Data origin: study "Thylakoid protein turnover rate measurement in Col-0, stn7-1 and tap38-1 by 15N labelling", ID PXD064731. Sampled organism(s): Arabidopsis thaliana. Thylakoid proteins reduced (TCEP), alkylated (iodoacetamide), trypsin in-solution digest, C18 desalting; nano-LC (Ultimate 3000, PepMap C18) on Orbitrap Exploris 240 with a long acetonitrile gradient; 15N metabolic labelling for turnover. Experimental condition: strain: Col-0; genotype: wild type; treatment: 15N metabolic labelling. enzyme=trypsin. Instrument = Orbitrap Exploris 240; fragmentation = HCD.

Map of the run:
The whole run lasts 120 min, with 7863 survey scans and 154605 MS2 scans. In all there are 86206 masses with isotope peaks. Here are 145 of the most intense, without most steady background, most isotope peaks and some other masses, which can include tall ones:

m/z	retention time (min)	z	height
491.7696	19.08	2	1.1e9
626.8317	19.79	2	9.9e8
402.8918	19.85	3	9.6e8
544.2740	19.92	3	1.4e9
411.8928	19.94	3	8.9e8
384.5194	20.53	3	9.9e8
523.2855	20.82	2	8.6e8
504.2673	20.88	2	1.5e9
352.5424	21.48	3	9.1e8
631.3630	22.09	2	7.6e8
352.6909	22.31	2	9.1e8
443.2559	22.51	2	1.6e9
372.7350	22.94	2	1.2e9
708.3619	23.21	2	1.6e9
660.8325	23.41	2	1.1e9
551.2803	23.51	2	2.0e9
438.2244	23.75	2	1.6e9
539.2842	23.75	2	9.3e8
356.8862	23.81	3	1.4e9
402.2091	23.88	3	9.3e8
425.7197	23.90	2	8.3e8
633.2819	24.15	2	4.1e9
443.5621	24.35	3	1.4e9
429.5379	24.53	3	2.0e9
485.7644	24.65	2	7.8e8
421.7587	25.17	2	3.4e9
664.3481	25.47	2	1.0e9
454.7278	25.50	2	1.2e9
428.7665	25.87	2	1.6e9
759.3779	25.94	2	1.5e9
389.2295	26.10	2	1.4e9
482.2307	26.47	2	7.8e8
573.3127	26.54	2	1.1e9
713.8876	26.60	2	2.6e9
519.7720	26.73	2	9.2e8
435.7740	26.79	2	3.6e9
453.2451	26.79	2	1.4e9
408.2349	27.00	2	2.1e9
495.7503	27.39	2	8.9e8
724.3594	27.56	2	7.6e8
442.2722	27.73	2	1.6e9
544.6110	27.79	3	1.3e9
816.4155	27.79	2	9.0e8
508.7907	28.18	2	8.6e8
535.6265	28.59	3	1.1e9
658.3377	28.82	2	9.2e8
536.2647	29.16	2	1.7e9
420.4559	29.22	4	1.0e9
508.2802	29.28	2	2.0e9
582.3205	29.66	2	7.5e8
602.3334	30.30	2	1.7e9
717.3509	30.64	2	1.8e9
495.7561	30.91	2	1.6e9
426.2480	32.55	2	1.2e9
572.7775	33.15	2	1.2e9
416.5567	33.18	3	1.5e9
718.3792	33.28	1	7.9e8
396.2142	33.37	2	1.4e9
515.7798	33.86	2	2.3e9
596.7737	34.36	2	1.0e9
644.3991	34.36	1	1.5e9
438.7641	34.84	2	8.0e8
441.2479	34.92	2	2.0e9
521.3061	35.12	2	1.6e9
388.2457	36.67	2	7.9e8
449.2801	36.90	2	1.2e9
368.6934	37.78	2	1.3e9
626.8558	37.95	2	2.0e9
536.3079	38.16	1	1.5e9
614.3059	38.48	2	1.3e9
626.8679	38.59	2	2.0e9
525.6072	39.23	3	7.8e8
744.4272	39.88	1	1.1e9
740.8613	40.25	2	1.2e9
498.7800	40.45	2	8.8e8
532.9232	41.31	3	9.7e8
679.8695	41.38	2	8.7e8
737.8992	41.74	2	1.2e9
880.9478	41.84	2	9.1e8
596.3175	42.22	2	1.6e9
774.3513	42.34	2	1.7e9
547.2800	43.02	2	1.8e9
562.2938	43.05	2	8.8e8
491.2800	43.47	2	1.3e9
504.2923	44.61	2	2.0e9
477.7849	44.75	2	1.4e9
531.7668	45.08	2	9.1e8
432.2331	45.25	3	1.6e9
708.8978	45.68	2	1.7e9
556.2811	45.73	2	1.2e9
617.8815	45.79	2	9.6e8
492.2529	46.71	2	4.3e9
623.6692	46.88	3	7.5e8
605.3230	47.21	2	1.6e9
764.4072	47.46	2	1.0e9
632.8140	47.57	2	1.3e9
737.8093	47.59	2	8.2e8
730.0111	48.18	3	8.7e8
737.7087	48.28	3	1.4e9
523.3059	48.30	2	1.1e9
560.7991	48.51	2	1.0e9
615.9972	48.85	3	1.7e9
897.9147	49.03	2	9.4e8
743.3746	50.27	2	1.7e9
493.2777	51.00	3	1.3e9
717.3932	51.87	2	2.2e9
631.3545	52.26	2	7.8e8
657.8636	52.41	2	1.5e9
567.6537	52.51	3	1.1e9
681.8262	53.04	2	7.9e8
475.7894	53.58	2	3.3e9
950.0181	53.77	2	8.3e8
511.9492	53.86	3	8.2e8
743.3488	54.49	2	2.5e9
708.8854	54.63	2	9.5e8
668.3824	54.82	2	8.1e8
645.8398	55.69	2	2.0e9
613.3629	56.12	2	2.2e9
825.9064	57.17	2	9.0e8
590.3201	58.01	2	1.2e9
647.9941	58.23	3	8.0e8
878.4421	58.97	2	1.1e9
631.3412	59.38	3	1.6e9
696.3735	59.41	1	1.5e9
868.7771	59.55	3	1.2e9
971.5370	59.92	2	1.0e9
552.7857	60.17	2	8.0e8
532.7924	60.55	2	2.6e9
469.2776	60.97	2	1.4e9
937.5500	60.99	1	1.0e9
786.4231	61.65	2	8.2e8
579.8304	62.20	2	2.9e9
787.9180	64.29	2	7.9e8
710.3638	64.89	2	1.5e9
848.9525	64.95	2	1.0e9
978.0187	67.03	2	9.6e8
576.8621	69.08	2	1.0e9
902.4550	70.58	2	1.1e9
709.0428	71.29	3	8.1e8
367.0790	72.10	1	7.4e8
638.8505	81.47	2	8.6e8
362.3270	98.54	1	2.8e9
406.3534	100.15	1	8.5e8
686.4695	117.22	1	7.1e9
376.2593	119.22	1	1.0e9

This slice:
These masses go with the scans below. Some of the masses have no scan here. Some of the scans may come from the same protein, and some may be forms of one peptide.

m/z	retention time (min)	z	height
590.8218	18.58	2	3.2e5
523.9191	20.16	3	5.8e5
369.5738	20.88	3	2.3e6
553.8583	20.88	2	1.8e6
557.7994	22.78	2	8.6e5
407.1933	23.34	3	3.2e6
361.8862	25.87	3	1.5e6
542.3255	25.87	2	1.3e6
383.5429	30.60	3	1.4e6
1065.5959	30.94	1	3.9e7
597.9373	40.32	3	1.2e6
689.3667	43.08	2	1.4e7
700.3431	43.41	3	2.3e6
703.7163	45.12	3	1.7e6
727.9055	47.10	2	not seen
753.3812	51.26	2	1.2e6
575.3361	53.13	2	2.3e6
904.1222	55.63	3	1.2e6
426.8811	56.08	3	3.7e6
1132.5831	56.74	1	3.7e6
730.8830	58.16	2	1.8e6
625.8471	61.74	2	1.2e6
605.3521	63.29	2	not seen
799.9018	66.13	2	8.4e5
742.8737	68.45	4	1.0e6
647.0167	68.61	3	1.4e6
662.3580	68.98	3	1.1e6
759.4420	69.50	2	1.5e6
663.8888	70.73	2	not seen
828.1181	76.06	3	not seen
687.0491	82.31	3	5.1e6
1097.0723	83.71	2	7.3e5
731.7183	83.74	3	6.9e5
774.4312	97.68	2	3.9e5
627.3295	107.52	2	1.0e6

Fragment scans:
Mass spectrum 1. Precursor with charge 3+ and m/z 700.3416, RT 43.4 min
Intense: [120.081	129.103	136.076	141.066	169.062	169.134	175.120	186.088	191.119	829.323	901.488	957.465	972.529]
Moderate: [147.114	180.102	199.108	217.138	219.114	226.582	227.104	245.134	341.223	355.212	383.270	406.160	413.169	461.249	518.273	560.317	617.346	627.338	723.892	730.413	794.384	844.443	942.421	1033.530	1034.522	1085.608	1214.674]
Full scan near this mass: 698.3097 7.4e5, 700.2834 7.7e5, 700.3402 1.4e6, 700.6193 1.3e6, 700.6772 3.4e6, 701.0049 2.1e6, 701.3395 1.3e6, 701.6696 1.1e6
Ion assignments: 147.114 y1 +K, 355.212 y3 +HA, 518.273 y4 +Y, 617.346 y5 +V, 730.413 y6 +I, 901.488 y8 +GN, 972.529 y9 +A, 1085.608 y10 +I, 1214.674 y11 +E, 957.465 y18^2, 186.088 b2 +AN, 129.103 y1-H2O, 169.062 b2-NH3, 413.169 internal PEAD, 136.076 imm Y
Best match: ANPEADDATEIAGNIVYHAK
Chance of being right: 99%
From: Alpha-glucan phosphorylase 2, cytosolic (PHS2, Q9SD76)

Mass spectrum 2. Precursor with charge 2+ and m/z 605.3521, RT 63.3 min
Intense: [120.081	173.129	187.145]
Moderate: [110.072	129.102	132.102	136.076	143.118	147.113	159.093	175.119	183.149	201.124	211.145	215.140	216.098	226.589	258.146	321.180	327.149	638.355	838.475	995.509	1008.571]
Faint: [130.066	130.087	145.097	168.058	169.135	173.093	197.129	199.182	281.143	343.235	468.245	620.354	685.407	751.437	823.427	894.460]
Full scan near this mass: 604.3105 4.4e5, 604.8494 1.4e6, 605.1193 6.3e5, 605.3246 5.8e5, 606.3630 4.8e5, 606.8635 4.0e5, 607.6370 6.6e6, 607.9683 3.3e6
Ion assignments: 147.113 y1 +K, 321.180 y3 +SS, 468.245 y4 +F, 638.355 y6 +GL, 751.437 y7 +L, 838.475 y8 +S, 1008.571 y10 +GL, 201.124 b2 +SL, 258.146 b3 +G, 129.102 y1-H2O, 130.087 y1-NH3, 173.129 a2, 120.081 imm F
Best match: SLGLSLGLFSSK at M+1
Chance of being right: 99%
From: Outer membrane OMP85 family protein (F9F8.12, Q9SRL6)

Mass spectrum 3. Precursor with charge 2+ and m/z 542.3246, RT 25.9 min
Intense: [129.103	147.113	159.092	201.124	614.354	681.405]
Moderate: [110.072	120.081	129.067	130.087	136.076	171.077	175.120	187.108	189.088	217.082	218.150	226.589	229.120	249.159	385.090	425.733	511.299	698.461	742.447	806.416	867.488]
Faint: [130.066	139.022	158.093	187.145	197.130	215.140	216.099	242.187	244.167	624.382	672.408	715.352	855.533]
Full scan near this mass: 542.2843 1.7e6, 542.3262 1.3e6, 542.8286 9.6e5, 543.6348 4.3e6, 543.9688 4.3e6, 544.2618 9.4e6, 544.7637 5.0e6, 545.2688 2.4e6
Ion assignments: 147.113 y1 +K, 218.150 y2 +A, 614.354 y6, 742.447 y7 +K, 855.533 y8 +I, 229.120 b2 +DL, 624.382 b6, 129.103 y1-H2O, 130.087 y1-NH3, 201.124 a2
Best match: DLIKPGEIAK
Chance of being right: 99%
From: GTPase ERA-like, chloroplastic (At5g66470, Q8VZ74)

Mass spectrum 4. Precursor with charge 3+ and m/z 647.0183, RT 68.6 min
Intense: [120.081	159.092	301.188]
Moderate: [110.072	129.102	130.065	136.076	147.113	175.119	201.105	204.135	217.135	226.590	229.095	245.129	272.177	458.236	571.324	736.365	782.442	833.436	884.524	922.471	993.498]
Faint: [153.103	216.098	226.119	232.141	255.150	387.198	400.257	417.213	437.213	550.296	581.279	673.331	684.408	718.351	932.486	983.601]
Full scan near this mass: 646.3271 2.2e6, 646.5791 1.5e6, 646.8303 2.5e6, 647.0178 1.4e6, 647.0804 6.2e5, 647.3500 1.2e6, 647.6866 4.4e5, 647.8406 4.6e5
Ion assignments: 175.119 y1 +R, 387.198 y3 +PD, 458.236 y4 +A, 571.324 y5 +L, 684.408 y6 +I, 884.524 y8 +SL, 983.601 y9 +V, 782.442 y14^2, 245.129 b2 +FP, 217.135 a2, 110.072 imm H, 120.081 imm F
Best match: FPMPQFAHVSLILAPDR
Chance of being right: 99%
From: Glutamate--tRNA ligase, chloroplastic/mitochondrial (OVA3, Q9FEA2)

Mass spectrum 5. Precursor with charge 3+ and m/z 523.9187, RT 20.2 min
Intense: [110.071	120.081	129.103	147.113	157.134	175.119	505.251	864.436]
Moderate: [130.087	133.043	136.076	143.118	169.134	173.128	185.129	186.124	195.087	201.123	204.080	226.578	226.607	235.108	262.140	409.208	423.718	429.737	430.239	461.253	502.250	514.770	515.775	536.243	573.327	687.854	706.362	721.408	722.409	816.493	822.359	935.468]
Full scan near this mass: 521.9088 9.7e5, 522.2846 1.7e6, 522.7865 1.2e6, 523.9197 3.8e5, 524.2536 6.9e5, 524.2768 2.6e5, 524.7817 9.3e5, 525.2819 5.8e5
Ion assignments: 147.113 y1 +K, 822.359 y8, 502.250 b5, 129.103 y1-H2O, 130.087 y1-NH3, 201.123 y2-NH3, 143.118 a2, 110.071 imm H, 120.081 imm F, 133.043 imm C(cam)
Best match: GIHGHVFAC[+57.0215]AGNMAK
Chance of being right: 60%
Close rivals: something else 40%
From: Outer membrane OMP85 family protein (F9F8.12, Q9SRL6), if the peptide is right

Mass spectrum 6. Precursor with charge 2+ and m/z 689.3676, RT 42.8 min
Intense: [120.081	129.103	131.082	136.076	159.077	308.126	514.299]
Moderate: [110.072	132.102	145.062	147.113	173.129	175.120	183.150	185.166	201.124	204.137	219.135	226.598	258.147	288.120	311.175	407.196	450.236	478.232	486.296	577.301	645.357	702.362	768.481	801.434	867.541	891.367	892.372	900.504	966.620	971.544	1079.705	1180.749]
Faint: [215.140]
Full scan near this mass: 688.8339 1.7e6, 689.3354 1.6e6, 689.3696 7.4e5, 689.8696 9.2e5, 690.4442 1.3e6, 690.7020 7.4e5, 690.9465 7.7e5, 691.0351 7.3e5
Ion assignments: 147.113 y1 +K, 204.137 y2 +G, 514.299 y5 +PNV, 702.362 y7 +GM, 801.434 y8 +V, 900.504 y9 +V, 971.544 y10 +A, 145.062 b2 +SG, 308.126 b3 +Y, 407.196 b4 +V, 478.232 b5 +A, 577.301 b6 +V, 129.103 y1-H2O, 450.236 a5, 311.175 internal PNV, 136.076 imm Y
Best match: SGYVAVVGMPNVGK
Chance of being right: 99%
From: GTPase ERA-like, chloroplastic (At5g66470, Q8VZ74)

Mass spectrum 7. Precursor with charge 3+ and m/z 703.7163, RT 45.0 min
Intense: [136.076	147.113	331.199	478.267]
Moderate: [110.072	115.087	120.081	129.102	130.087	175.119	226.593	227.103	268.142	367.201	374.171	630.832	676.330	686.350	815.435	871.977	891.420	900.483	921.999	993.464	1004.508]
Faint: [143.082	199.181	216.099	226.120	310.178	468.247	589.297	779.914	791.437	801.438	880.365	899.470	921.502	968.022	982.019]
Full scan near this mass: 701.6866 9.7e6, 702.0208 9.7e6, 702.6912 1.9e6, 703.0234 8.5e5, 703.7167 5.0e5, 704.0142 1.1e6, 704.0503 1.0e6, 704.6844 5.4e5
Ion assignments: 147.113 y1 +K, 310.178 y2 +Y, 367.201 y3 +G, 791.437 y15^2, 921.502 y17^2 +PY, 268.142 b2 +[-17.0265]-QR, 468.247 b8^2, 630.832 b11^2 +PID, 779.914 b14^2 +VAQ, 815.435 b15^2 +A, 871.977 b16^2 +I, 900.483 b17^2 +G, 982.019 b18^2 +Y, 129.102 y1-H2O, 130.087 y1-NH3, 136.076 imm Y, 921.999 y17^2 iso1
Best match: [-17.0265]-QRPYPPGRPIDVAQAIGYK
Chance of being right: 99%
From: Protein TIC 56, chloroplastic (TIC56, Q7Y1W1)

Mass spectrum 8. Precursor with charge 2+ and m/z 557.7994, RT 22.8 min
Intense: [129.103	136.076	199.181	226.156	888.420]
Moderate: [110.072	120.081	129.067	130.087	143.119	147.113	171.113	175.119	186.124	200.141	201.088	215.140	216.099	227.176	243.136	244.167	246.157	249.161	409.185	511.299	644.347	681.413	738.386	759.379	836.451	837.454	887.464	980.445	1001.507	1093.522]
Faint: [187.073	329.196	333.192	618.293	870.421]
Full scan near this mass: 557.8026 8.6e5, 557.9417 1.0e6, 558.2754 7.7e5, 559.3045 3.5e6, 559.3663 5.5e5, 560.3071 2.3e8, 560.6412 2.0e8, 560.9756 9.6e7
Ion assignments: 175.119 y1 +R, 644.347 y5, 759.379 y6 +D, 888.420 y7 +E, 1001.507 y8 +L, 227.176 b2 +LL, 199.181 a2
Best match: LLEDNQNLR
Chance of being right: 99%
From: Prolamin-like domain-containing protein (AN1_LOCUS24443, A0A654G7U9)

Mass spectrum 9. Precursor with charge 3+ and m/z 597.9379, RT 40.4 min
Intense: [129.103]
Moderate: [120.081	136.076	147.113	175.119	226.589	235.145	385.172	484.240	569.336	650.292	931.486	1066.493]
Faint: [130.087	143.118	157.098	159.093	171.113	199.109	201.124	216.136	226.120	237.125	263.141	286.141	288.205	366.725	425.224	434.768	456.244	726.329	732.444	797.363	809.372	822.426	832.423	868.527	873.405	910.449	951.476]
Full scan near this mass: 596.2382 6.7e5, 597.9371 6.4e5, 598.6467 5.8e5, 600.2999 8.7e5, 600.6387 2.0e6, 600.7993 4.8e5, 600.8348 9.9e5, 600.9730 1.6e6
Ion assignments: 147.113 y1 +K, 425.224 y3 +FM, 726.329 y5 +WD, 873.405 y6 +F, 216.136 b2 +SK, 1066.493 b9, 129.103 y1-H2O, 130.087 y1-NH3, 199.109 b2-NH3, 120.081 imm F, 159.093 imm W
Best match: SKEESDDKFWDFMK
Chance of being right: 90%
From: Protein TIC 56, chloroplastic (TIC56, Q7Y1W1)

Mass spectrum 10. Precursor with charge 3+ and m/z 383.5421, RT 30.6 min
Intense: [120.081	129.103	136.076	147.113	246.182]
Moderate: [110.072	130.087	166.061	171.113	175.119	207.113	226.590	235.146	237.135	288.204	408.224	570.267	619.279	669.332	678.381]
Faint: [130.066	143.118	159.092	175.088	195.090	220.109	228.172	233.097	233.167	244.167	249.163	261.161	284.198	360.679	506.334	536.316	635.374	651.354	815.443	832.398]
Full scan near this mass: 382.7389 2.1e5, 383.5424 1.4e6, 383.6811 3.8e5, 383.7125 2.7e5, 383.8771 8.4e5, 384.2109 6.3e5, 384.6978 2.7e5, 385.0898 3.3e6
Ion assignments: 147.113 y1 +K, 246.182 y2 +V, 678.381 y6, 815.443 y7 +H, 408.224 y7^2, 129.103 y1-H2O, 130.087 y1-NH3, 228.172 y2-H2O, 207.113 a2, 195.090 internal HG, 233.167 internal FL-CO, 237.135 internal VH, 261.161 internal FL, 110.072 imm H, 120.081 imm F, 136.076 imm Y
Best match: AYVHGFLDVK
Chance of being right: 90%
From: CRAL-TRIO domain-containing protein (Q9FML7)

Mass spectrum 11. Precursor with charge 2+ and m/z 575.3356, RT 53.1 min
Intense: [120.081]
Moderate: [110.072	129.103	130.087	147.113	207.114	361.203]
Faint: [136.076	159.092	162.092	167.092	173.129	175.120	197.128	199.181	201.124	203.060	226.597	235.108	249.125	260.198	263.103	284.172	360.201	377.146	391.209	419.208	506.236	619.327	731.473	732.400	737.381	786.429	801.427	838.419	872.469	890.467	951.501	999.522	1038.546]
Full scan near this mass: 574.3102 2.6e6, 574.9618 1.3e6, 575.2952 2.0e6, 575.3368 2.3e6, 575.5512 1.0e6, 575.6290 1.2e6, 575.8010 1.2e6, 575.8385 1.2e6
Ion assignments: 147.113 y1 +K, 260.198 y2 +L, 731.473 y7, 419.208 b4, 506.236 b5 +S, 619.327 b6 +L, 732.400 b7 +L, 890.467 b9 +SA, 129.103 y1-H2O, 130.087 y1-NH3, 207.114 b2-H2O, 801.427 b8-H2O, 872.469 b9-H2O, 197.128 a2, 391.209 a4, 110.072 imm H
Best match: [-17.0265]-QLGHSLLSALK
Chance of being right: 99%
From: Outer membrane OMP85 family protein (F9F8.12, Q9SRL6)

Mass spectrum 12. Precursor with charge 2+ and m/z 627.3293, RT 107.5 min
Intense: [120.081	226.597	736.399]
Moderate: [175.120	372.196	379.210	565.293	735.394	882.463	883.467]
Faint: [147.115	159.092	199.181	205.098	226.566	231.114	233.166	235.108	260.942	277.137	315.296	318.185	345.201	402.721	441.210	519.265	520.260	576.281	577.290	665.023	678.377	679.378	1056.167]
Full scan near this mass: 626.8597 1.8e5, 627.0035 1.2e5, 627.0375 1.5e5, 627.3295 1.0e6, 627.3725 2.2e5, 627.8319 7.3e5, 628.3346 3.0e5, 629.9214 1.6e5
Ion assignments: 175.120 y1 +R, 379.210 y3 +GF, 565.293 y4 +W, 678.377 y5 +L, 735.394 y6 +G, 882.463 y7 +F, 372.196 b3 +[-17.0265]-QFL, 519.265 b4 +F, 576.281 b5 +G, 231.114 a2, 205.098 internal FG, 318.185 internal LFG, 120.081 imm F, 159.092 imm W
Best match: [-17.0265]-QFLFGLWGFR
Chance of being right: 99%
From: Protein TIC 56, chloroplastic (TIC56, Q7Y1W1)

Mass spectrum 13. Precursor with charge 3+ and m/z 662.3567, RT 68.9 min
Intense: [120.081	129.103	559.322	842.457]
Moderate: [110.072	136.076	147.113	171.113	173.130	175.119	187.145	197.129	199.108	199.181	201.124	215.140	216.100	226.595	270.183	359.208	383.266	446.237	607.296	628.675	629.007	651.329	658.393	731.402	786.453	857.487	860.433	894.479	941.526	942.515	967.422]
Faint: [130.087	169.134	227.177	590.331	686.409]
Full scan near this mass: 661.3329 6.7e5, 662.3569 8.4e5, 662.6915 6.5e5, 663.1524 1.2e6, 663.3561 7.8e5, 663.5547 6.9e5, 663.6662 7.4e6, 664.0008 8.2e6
Ion assignments: 147.113 y1 +K, 731.402 y7, 860.433 y8 +E, 942.515 y17^2, 628.675 y17^3, 199.108 b2 +TP, 129.103 y1-H2O, 130.087 y1-NH3, 171.113 a2, 629.007 y17^3 iso1
Best match: TPTNIEEVLKEGLGDLEK
Chance of being right: 90%
From: GTPase ERA-like, chloroplastic (At5g66470, Q8VZ74)
Probable second peptide in the scan: GVLLVPVVWGER [z=2] - 175.119 y1, 270.183 b3, 383.266 b4, 842.457 y7, 941.526 y8

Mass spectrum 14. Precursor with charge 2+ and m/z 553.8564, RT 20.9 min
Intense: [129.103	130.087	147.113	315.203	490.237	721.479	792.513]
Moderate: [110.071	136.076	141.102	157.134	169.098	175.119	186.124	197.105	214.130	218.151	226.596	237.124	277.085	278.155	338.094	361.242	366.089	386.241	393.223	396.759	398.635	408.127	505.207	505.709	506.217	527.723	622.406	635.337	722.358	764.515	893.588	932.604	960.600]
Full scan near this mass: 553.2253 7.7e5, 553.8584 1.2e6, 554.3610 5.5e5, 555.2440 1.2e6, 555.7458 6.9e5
Ion assignments: 147.113 y1 +K, 218.151 y2 +A, 315.203 y3 +P, 386.241 y4 +A, 893.588 y9, 214.130 b2 +GR, 622.406 b6, 721.479 b7 +V, 361.242 b7^2, 792.513 b8 +A, 396.759 b8^2, 960.600 b10 +PA, 129.103 y1-H2O, 130.087 y1-NH3, 197.105 b2-NH3, 393.223 b4-NH3, 764.515 a8, 932.604 a10, 141.102 internal AP-CO, 169.098 internal AP
Best match: GRPVVIVAPAK
Chance of being right: 99%
From: CRAL-TRIO domain-containing protein (Q9FML7)

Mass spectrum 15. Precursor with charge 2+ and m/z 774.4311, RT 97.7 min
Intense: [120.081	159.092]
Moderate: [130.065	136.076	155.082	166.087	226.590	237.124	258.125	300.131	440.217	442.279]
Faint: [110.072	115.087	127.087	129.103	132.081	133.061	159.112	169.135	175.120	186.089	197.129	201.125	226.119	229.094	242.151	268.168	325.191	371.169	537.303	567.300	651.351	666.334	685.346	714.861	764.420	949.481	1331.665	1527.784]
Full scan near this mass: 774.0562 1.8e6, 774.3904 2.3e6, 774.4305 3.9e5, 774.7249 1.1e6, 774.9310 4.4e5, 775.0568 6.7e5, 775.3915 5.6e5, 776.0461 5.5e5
Ion assignments: 133.061 y1 +N, 685.346 y6, 537.303 b5, 651.351 b7 +GG, 764.420 b8 +I, 197.129 a2
Best match: [-17.0265]-QIIQAGGIVPQVDIN
Chance of being right: 90%
From: Histidine-containing phosphotransfer protein 2 (AHP2, Q9ZNV8)

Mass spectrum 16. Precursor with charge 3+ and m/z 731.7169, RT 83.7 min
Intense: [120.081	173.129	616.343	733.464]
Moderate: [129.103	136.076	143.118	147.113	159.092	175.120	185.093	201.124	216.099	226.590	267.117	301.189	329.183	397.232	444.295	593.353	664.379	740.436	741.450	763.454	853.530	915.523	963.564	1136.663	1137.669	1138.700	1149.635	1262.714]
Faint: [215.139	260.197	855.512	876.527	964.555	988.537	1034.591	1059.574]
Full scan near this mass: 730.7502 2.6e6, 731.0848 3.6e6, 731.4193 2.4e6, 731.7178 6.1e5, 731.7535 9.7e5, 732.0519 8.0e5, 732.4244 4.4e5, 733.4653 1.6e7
Ion assignments: 147.113 y1 +K, 260.197 y2 +L, 915.523 y8, 216.099 b3 +SAG, 329.183 b4 +I, 129.103 y1-H2O, 616.343 y11-NH3^2, 301.189 a4, 120.081 imm F
Best match: SAGILTESEGSFVNEAVELLK
Chance of being right: 90%
From: Glutamate--tRNA ligase, chloroplastic/mitochondrial (OVA3, Q9FEA2)

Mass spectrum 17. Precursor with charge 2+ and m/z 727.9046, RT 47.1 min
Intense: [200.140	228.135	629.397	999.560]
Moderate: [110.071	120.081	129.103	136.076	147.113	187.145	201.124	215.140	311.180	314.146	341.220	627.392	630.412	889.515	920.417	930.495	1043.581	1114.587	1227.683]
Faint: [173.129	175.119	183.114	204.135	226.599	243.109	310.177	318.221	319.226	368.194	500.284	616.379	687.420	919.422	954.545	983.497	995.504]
Ion assignments: 175.119 y1 +R, 616.379 y6, 687.420 y7 +A, 999.560 y10 +PSQ, 500.284 y10^2, 1114.587 y11 +D, 1227.683 y12 +I, 228.135 b2 +NL, 341.220 b3 +I, 200.140 a2
Best match: NLIDPSQAAAVSIR
Chance of being right: 90%
From: Outer membrane OMP85 family protein (F9F8.12, Q9SRL6)

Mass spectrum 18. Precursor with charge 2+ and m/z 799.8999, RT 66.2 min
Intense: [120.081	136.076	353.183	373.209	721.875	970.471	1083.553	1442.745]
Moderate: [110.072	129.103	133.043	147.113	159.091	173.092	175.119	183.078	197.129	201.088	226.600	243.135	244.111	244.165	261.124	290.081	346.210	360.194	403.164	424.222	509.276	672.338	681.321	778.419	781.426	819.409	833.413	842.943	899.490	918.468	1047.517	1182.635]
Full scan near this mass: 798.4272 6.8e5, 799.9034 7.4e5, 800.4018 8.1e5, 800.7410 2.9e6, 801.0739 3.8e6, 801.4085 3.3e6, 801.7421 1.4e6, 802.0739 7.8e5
Ion assignments: 147.113 y1 +K, 346.210 y3 +AQ, 509.276 y4 +Y, 672.338 y5 +Y, 819.409 y6 +F, 918.468 y7 +V, 1047.517 y8 +E, 353.183 b3 +[-17.0265]-QLQ, 424.222 b4 +A, 681.321 b6 +QE, 129.103 y1-H2O, 197.129 a2, 120.081 imm F, 136.076 imm Y
Best match: [-17.0265]-QLQAQEVFYYAQK
Chance of being right: 99%
From: Mitochondrial Rho GTPase 1 (MIRO1, Q8RXF8)
Probable second peptide in the scan: EALC[+57.0215]ELELPYVLHNIGEGSTR [z=3] - 175.119 y1, 201.088 b2, 833.413 y8, 970.471 y9, 1083.553 y10, 1182.635 y11, 1442.745 y13

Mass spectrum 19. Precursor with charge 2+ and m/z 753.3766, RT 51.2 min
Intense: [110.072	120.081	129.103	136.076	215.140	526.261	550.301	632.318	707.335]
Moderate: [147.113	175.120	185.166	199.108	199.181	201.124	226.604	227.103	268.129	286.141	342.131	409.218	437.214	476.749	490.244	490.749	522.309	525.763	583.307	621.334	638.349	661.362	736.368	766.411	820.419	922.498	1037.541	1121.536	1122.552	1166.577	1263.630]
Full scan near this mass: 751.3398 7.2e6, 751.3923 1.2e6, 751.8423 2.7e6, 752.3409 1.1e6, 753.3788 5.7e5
Ion assignments: 147.113 y1 +K, 638.349 y6, 766.411 y7 +Q, 922.498 y9 +GV, 1037.541 y10 +D, 1166.577 y11 +E, 1263.630 y12 +P, 632.318 y12^2, 129.103 y1-H2O, 621.334 y6-NH3, 215.140 a2, 342.131 internal PED, 120.081 imm F
Best match: EIPEDGVQGLFSSK
Chance of being right: 99%
From: Mitochondrial Rho GTPase 1 (MIRO1, Q8RXF8)

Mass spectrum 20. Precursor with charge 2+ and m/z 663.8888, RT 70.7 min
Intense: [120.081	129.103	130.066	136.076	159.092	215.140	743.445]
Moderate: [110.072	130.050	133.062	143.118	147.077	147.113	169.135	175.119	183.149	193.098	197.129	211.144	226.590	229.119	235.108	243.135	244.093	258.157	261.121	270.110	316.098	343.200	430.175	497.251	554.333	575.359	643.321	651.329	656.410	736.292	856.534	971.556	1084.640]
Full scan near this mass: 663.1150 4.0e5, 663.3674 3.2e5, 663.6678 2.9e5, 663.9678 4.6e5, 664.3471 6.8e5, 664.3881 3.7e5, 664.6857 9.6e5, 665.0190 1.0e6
Ion assignments: 175.119 y1 +R, 656.410 y6, 743.445 y7 +S, 856.534 y8 +L, 971.556 y9 +D, 1084.640 y10 +L, 243.135 b2 +EI, 215.140 a2
Best match: EILDLSALSLPR
Chance of being right: 99%
From: PRA1 family protein E (PRA1E, Q9FRR1)

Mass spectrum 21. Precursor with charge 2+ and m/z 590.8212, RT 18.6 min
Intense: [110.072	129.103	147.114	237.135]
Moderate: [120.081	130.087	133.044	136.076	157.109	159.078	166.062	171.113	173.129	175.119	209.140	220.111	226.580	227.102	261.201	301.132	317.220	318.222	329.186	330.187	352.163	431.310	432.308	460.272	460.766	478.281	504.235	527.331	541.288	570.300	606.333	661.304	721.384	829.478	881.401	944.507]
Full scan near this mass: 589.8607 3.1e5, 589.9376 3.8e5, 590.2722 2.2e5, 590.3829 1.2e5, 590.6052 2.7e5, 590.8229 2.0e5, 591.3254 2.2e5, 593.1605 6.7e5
Ion assignments: 147.114 y1 +K, 504.235 y5, 829.478 y8 +VII, 944.507 y9 +D, 541.288 y10^2 +H, 237.135 b2 +VH, 352.163 b3 +D, 129.103 y1-H2O, 130.087 y1-NH3, 209.140 a2, 110.072 imm H
Best match: VHDVIIGGNEK
Chance of being right: 99%
From: Outer membrane OMP85 family protein (F9F8.12, Q9SRL6)

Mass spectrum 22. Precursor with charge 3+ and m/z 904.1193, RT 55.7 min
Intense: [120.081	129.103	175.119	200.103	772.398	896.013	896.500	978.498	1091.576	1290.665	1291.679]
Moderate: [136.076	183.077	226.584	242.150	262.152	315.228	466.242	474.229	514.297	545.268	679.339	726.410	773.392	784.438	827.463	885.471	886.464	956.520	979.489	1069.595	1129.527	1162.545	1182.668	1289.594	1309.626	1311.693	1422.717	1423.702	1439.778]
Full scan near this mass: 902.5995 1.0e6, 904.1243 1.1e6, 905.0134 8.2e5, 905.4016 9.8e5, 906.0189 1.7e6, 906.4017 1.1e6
Ion assignments: 175.119 y1 +R, 262.152 y2 +S, 474.229 y4 +PD, 545.268 y5 +A, 772.398 y8 +GGL, 885.471 y9 +I, 1162.545 b11, 1309.626 b12 +F, 1422.717 b13 +I, 242.150 internal GLA, 120.081 imm F, 136.076 imm Y
Best match: NSSLRPTN[+0.9840]GYAFISTSQIGGLAPDSR
Chance of being right: 60%
Close rivals: N[+0.9840]SSLRPTNGYAFISTSQIGGLAPDSR 30%; something else 10%
Same sequence; the site is what is uncertain.
From: Outer membrane OMP85 family protein (F9F8.12, Q9SRL6)

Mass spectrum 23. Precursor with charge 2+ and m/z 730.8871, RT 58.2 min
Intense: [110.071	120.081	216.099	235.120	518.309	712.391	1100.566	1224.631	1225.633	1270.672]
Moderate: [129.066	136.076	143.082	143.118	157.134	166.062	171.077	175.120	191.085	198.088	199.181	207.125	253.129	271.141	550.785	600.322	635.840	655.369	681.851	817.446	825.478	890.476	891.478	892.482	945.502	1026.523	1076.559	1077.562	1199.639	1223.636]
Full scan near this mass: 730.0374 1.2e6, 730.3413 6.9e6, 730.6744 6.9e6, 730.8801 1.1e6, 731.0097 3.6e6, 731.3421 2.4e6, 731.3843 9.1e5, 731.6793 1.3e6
Ion assignments: 175.120 y1 +R, 817.446 y7, 945.502 y8 +Q, 1199.639 b11
Best match: EATTLQELLEASR
Chance of being right: 90%
From: Outer membrane OMP85 family protein (F9F8.12, Q9SRL6)

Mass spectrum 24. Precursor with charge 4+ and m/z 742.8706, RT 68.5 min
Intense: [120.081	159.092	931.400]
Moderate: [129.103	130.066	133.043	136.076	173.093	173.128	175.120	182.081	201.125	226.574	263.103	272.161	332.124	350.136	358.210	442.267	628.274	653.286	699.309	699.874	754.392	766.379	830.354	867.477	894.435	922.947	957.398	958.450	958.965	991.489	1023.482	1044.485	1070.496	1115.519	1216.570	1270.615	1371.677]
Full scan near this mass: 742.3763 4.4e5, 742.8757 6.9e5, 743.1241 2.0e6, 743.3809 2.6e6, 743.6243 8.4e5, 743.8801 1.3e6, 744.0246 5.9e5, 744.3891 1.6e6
Ion assignments: 358.210 y3 +PNK, 957.398 y8, 1070.496 y9 +L, 1270.615 y11 +TV, 1371.677 y12 +T, 922.947 y17^2, 958.450 y18^2 +A, 754.392 b7, 867.477 b8 +L, 129.103 y1-H2O, 120.081 imm F, 159.092 imm W
Best match: TPSHALFLWASGSELTTVLESDHMPNK
Chance of being right: 90%
From: Protein TIC 56, chloroplastic (TIC56, Q7Y1W1)
Probable second peptide in the scan: FDSLEQLDEFSR [z=2] - 175.120 y1, 263.103 b2, 350.136 b3, 766.379 y6, 894.435 y7, 1023.482 y8

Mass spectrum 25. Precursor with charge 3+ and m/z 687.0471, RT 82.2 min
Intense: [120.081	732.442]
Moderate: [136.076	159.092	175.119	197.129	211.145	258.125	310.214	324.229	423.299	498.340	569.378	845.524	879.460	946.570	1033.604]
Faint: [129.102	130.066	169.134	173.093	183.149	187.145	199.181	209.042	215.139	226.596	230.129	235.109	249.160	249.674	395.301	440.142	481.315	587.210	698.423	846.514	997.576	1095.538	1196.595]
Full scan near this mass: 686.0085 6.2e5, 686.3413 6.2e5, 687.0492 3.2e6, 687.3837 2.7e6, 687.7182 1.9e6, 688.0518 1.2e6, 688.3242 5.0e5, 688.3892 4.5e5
Ion assignments: nothing assigned
Best match: no peptide assigned

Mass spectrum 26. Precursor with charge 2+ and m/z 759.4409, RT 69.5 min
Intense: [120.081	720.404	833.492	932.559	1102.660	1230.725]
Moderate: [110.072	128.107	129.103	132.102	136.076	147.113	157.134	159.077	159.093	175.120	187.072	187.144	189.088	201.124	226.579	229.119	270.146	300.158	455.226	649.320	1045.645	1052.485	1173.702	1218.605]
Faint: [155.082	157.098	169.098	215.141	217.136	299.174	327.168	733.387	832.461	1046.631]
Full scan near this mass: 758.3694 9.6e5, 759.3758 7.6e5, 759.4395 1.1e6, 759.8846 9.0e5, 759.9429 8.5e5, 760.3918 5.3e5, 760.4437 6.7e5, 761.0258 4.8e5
Ion assignments: 175.120 y1 +R, 720.404 y6, 833.492 y7 +L, 932.559 y8 +V, 1045.645 y9 +I, 1102.660 y10 +G, 1173.702 y11 +A, 1230.725 y12 +G, 189.088 b2 +TS, 270.146 b3-H2O, 327.168 b4-H2O, 455.226 b6-H2O, 129.103 internal VG-CO, 157.098 internal VG, 201.124 internal SL, 299.174 internal GAGI, 120.081 imm F
Best match: TSVGAGIVLPTSLFR
Chance of being right: 99%
From: Outer membrane OMP85 family protein (F9F8.12, Q9SRL6)

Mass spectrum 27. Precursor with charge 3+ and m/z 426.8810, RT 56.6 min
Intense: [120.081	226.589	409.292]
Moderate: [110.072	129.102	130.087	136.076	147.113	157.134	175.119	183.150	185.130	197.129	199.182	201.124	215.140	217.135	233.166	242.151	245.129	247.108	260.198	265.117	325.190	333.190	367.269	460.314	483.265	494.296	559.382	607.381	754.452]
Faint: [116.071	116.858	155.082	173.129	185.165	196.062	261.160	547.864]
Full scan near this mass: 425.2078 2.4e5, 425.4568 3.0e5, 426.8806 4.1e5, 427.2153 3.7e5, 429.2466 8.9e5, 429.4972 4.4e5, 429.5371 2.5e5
Ion assignments: nothing assigned
Best match: none found

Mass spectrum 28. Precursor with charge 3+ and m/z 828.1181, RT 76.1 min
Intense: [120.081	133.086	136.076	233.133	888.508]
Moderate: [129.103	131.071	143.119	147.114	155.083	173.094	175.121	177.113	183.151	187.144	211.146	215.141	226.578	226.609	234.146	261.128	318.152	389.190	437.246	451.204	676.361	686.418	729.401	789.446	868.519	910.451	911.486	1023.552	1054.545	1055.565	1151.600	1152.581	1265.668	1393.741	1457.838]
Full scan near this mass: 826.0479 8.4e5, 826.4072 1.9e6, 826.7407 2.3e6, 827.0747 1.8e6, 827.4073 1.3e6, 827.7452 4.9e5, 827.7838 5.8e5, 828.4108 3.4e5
Ion assignments: 147.114 y1 +K, 234.146 y2 +S, 676.361 y6, 789.446 y7 +I, 888.508 y8 +V, 729.401 y14^2, 215.141 b2 +IT, 910.451 b9, 1023.552 b10 +L, 129.103 y1-H2O, 173.094 y3-H2O^2, 187.144 a2, 437.246 internal PPEL
Best match: ITLDSGPPELPGTTNVVIDVVESK at M+2
Chance of being right: 90%
From: Outer membrane OMP85 family protein (F9F8.12, Q9SRL6)

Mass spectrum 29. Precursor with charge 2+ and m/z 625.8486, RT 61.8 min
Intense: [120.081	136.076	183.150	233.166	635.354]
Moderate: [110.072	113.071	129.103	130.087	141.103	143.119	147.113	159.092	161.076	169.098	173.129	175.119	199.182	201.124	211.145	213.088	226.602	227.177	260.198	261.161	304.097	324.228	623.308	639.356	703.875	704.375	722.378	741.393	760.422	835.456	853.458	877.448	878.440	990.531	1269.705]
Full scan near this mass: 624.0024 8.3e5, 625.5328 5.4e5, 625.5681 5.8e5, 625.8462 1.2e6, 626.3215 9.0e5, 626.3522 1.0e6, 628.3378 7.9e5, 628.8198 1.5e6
Ion assignments: 147.113 y1 +K, 260.198 y2 +L, 877.448 y7, 990.531 y8 +L, 261.161 b2 +LF, 129.103 y1-H2O, 130.087 y1-NH3, 233.166 a2, 120.081 imm F, 159.092 imm W
Best match: LFLSTQDWLK
Chance of being right: 90%
From: Outer membrane OMP85 family protein (F9F8.12, Q9SRL6)
Probable second peptide in the scan: GMDLLVAEFEK [z=2] - 304.097 b3, 623.308 y5, 722.378 y6, 835.456 y7

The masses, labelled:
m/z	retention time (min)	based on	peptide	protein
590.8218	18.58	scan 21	VHDVIIGGNEK	F9F8.12
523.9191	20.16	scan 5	GIHGHVFAC[+57.0215]AGNMAK (uncertain)	F9F8.12, if the peptide is right
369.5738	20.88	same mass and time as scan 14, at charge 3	GRPVVIVAPAK	CRAL-TRIO domain-containing protein (Q9FML7)
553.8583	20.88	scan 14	GRPVVIVAPAK	CRAL-TRIO domain-containing protein (Q9FML7)
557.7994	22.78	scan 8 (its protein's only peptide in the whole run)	LLEDNQNLR	Prolamin-like domain-containing protein (A0A654G7U9) (rests on one peptide)
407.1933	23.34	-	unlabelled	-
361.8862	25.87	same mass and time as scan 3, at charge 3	DLIKPGEIAK	At5g66470
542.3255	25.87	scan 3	DLIKPGEIAK	At5g66470
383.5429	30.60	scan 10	AYVHGFLDVK	CRAL-TRIO domain-containing protein (Q9FML7)
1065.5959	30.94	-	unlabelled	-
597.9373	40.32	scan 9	SKEESDDKFWDFMK	TIC56
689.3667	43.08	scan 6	SGYVAVVGMPNVGK	At5g66470
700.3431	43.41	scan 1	ANPEADDATEIAGNIVYHAK	PHS2
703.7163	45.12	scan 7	[-17.0265]-QRPYPPGRPIDVAQAIGYK	TIC56
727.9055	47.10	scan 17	NLIDPSQAAAVSIR	F9F8.12
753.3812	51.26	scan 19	EIPEDGVQGLFSSK	MIRO1
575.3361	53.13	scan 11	[-17.0265]-QLGHSLLSALK	F9F8.12
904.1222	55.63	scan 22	NSSLRPTN[+0.9840]GYAFISTSQIGGLAPDSR (site uncertain)	F9F8.12
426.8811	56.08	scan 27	unlabelled	-
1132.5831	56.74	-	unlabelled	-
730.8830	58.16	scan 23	EATTLQELLEASR	F9F8.12
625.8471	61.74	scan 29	LFLSTQDWLK	F9F8.12
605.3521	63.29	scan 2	SLGLSLGLFSSK at M+1	F9F8.12
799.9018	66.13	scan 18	[-17.0265]-QLQAQEVFYYAQK	MIRO1
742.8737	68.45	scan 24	TPSHALFLWASGSELTTVLESDHMPNK	TIC56
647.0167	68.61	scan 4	FPMPQFAHVSLILAPDR	OVA3
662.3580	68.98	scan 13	TPTNIEEVLKEGLGDLEK	At5g66470
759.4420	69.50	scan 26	TSVGAGIVLPTSLFR	F9F8.12
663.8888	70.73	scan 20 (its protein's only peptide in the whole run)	EILDLSALSLPR	PRA1E (rests on one peptide)
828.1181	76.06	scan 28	ITLDSGPPELPGTTNVVIDVVESK at M+2	F9F8.12
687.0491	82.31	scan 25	unlabelled	-
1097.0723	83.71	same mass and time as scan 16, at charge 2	SAGILTESEGSFVNEAVELLK	OVA3
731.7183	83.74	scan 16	SAGILTESEGSFVNEAVELLK	OVA3
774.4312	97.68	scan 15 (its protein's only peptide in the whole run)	[-17.0265]-QIIQAGGIVPQVDIN	AHP2 (rests on one peptide)
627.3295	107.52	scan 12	[-17.0265]-QFLFGLWGFR	TIC56

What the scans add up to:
- Scans 2, 11, 17, 21, 22, 23, 26, 28 and 29: 9 peptides of Outer membrane OMP85 family protein (F9F8.12, Q9SRL6). These scans cover residues 79-89, 104-116, 133-156, 226-235, 243-254, 266-279, 281-291, 300-325 and 477-491 of its 520 residues. Scan 5 may belong here too.
- Scans 3, 6 and 13: 3 peptides of GTPase ERA-like, chloroplastic (At5g66470, Q8VZ74). These scans cover residues 129-142, 222-239 and 251-260 of its 427 residues.
- Scans 4 and 16: 2 peptides of Glutamate--tRNA ligase, chloroplastic/mitochondrial (OVA3, Q9FEA2). These scans cover residues 283-299 and 394-414 of its 570 residues.
- Scans 7, 9, 12 and 24: 4 peptides of Protein TIC 56, chloroplastic (TIC56, Q7Y1W1). These scans cover residues 181-223 and 359-385 of its 527 residues.
- Scans 10 and 14: 2 peptides of CRAL-TRIO domain-containing protein (Q9FML7). These scans cover residues 127-147 of its 268 residues.
- Scans 18 and 19: 2 peptides of Mitochondrial Rho GTPase 1 (MIRO1, Q8RXF8). These scans cover residues 166-178 and 484-497 of its 648 residues.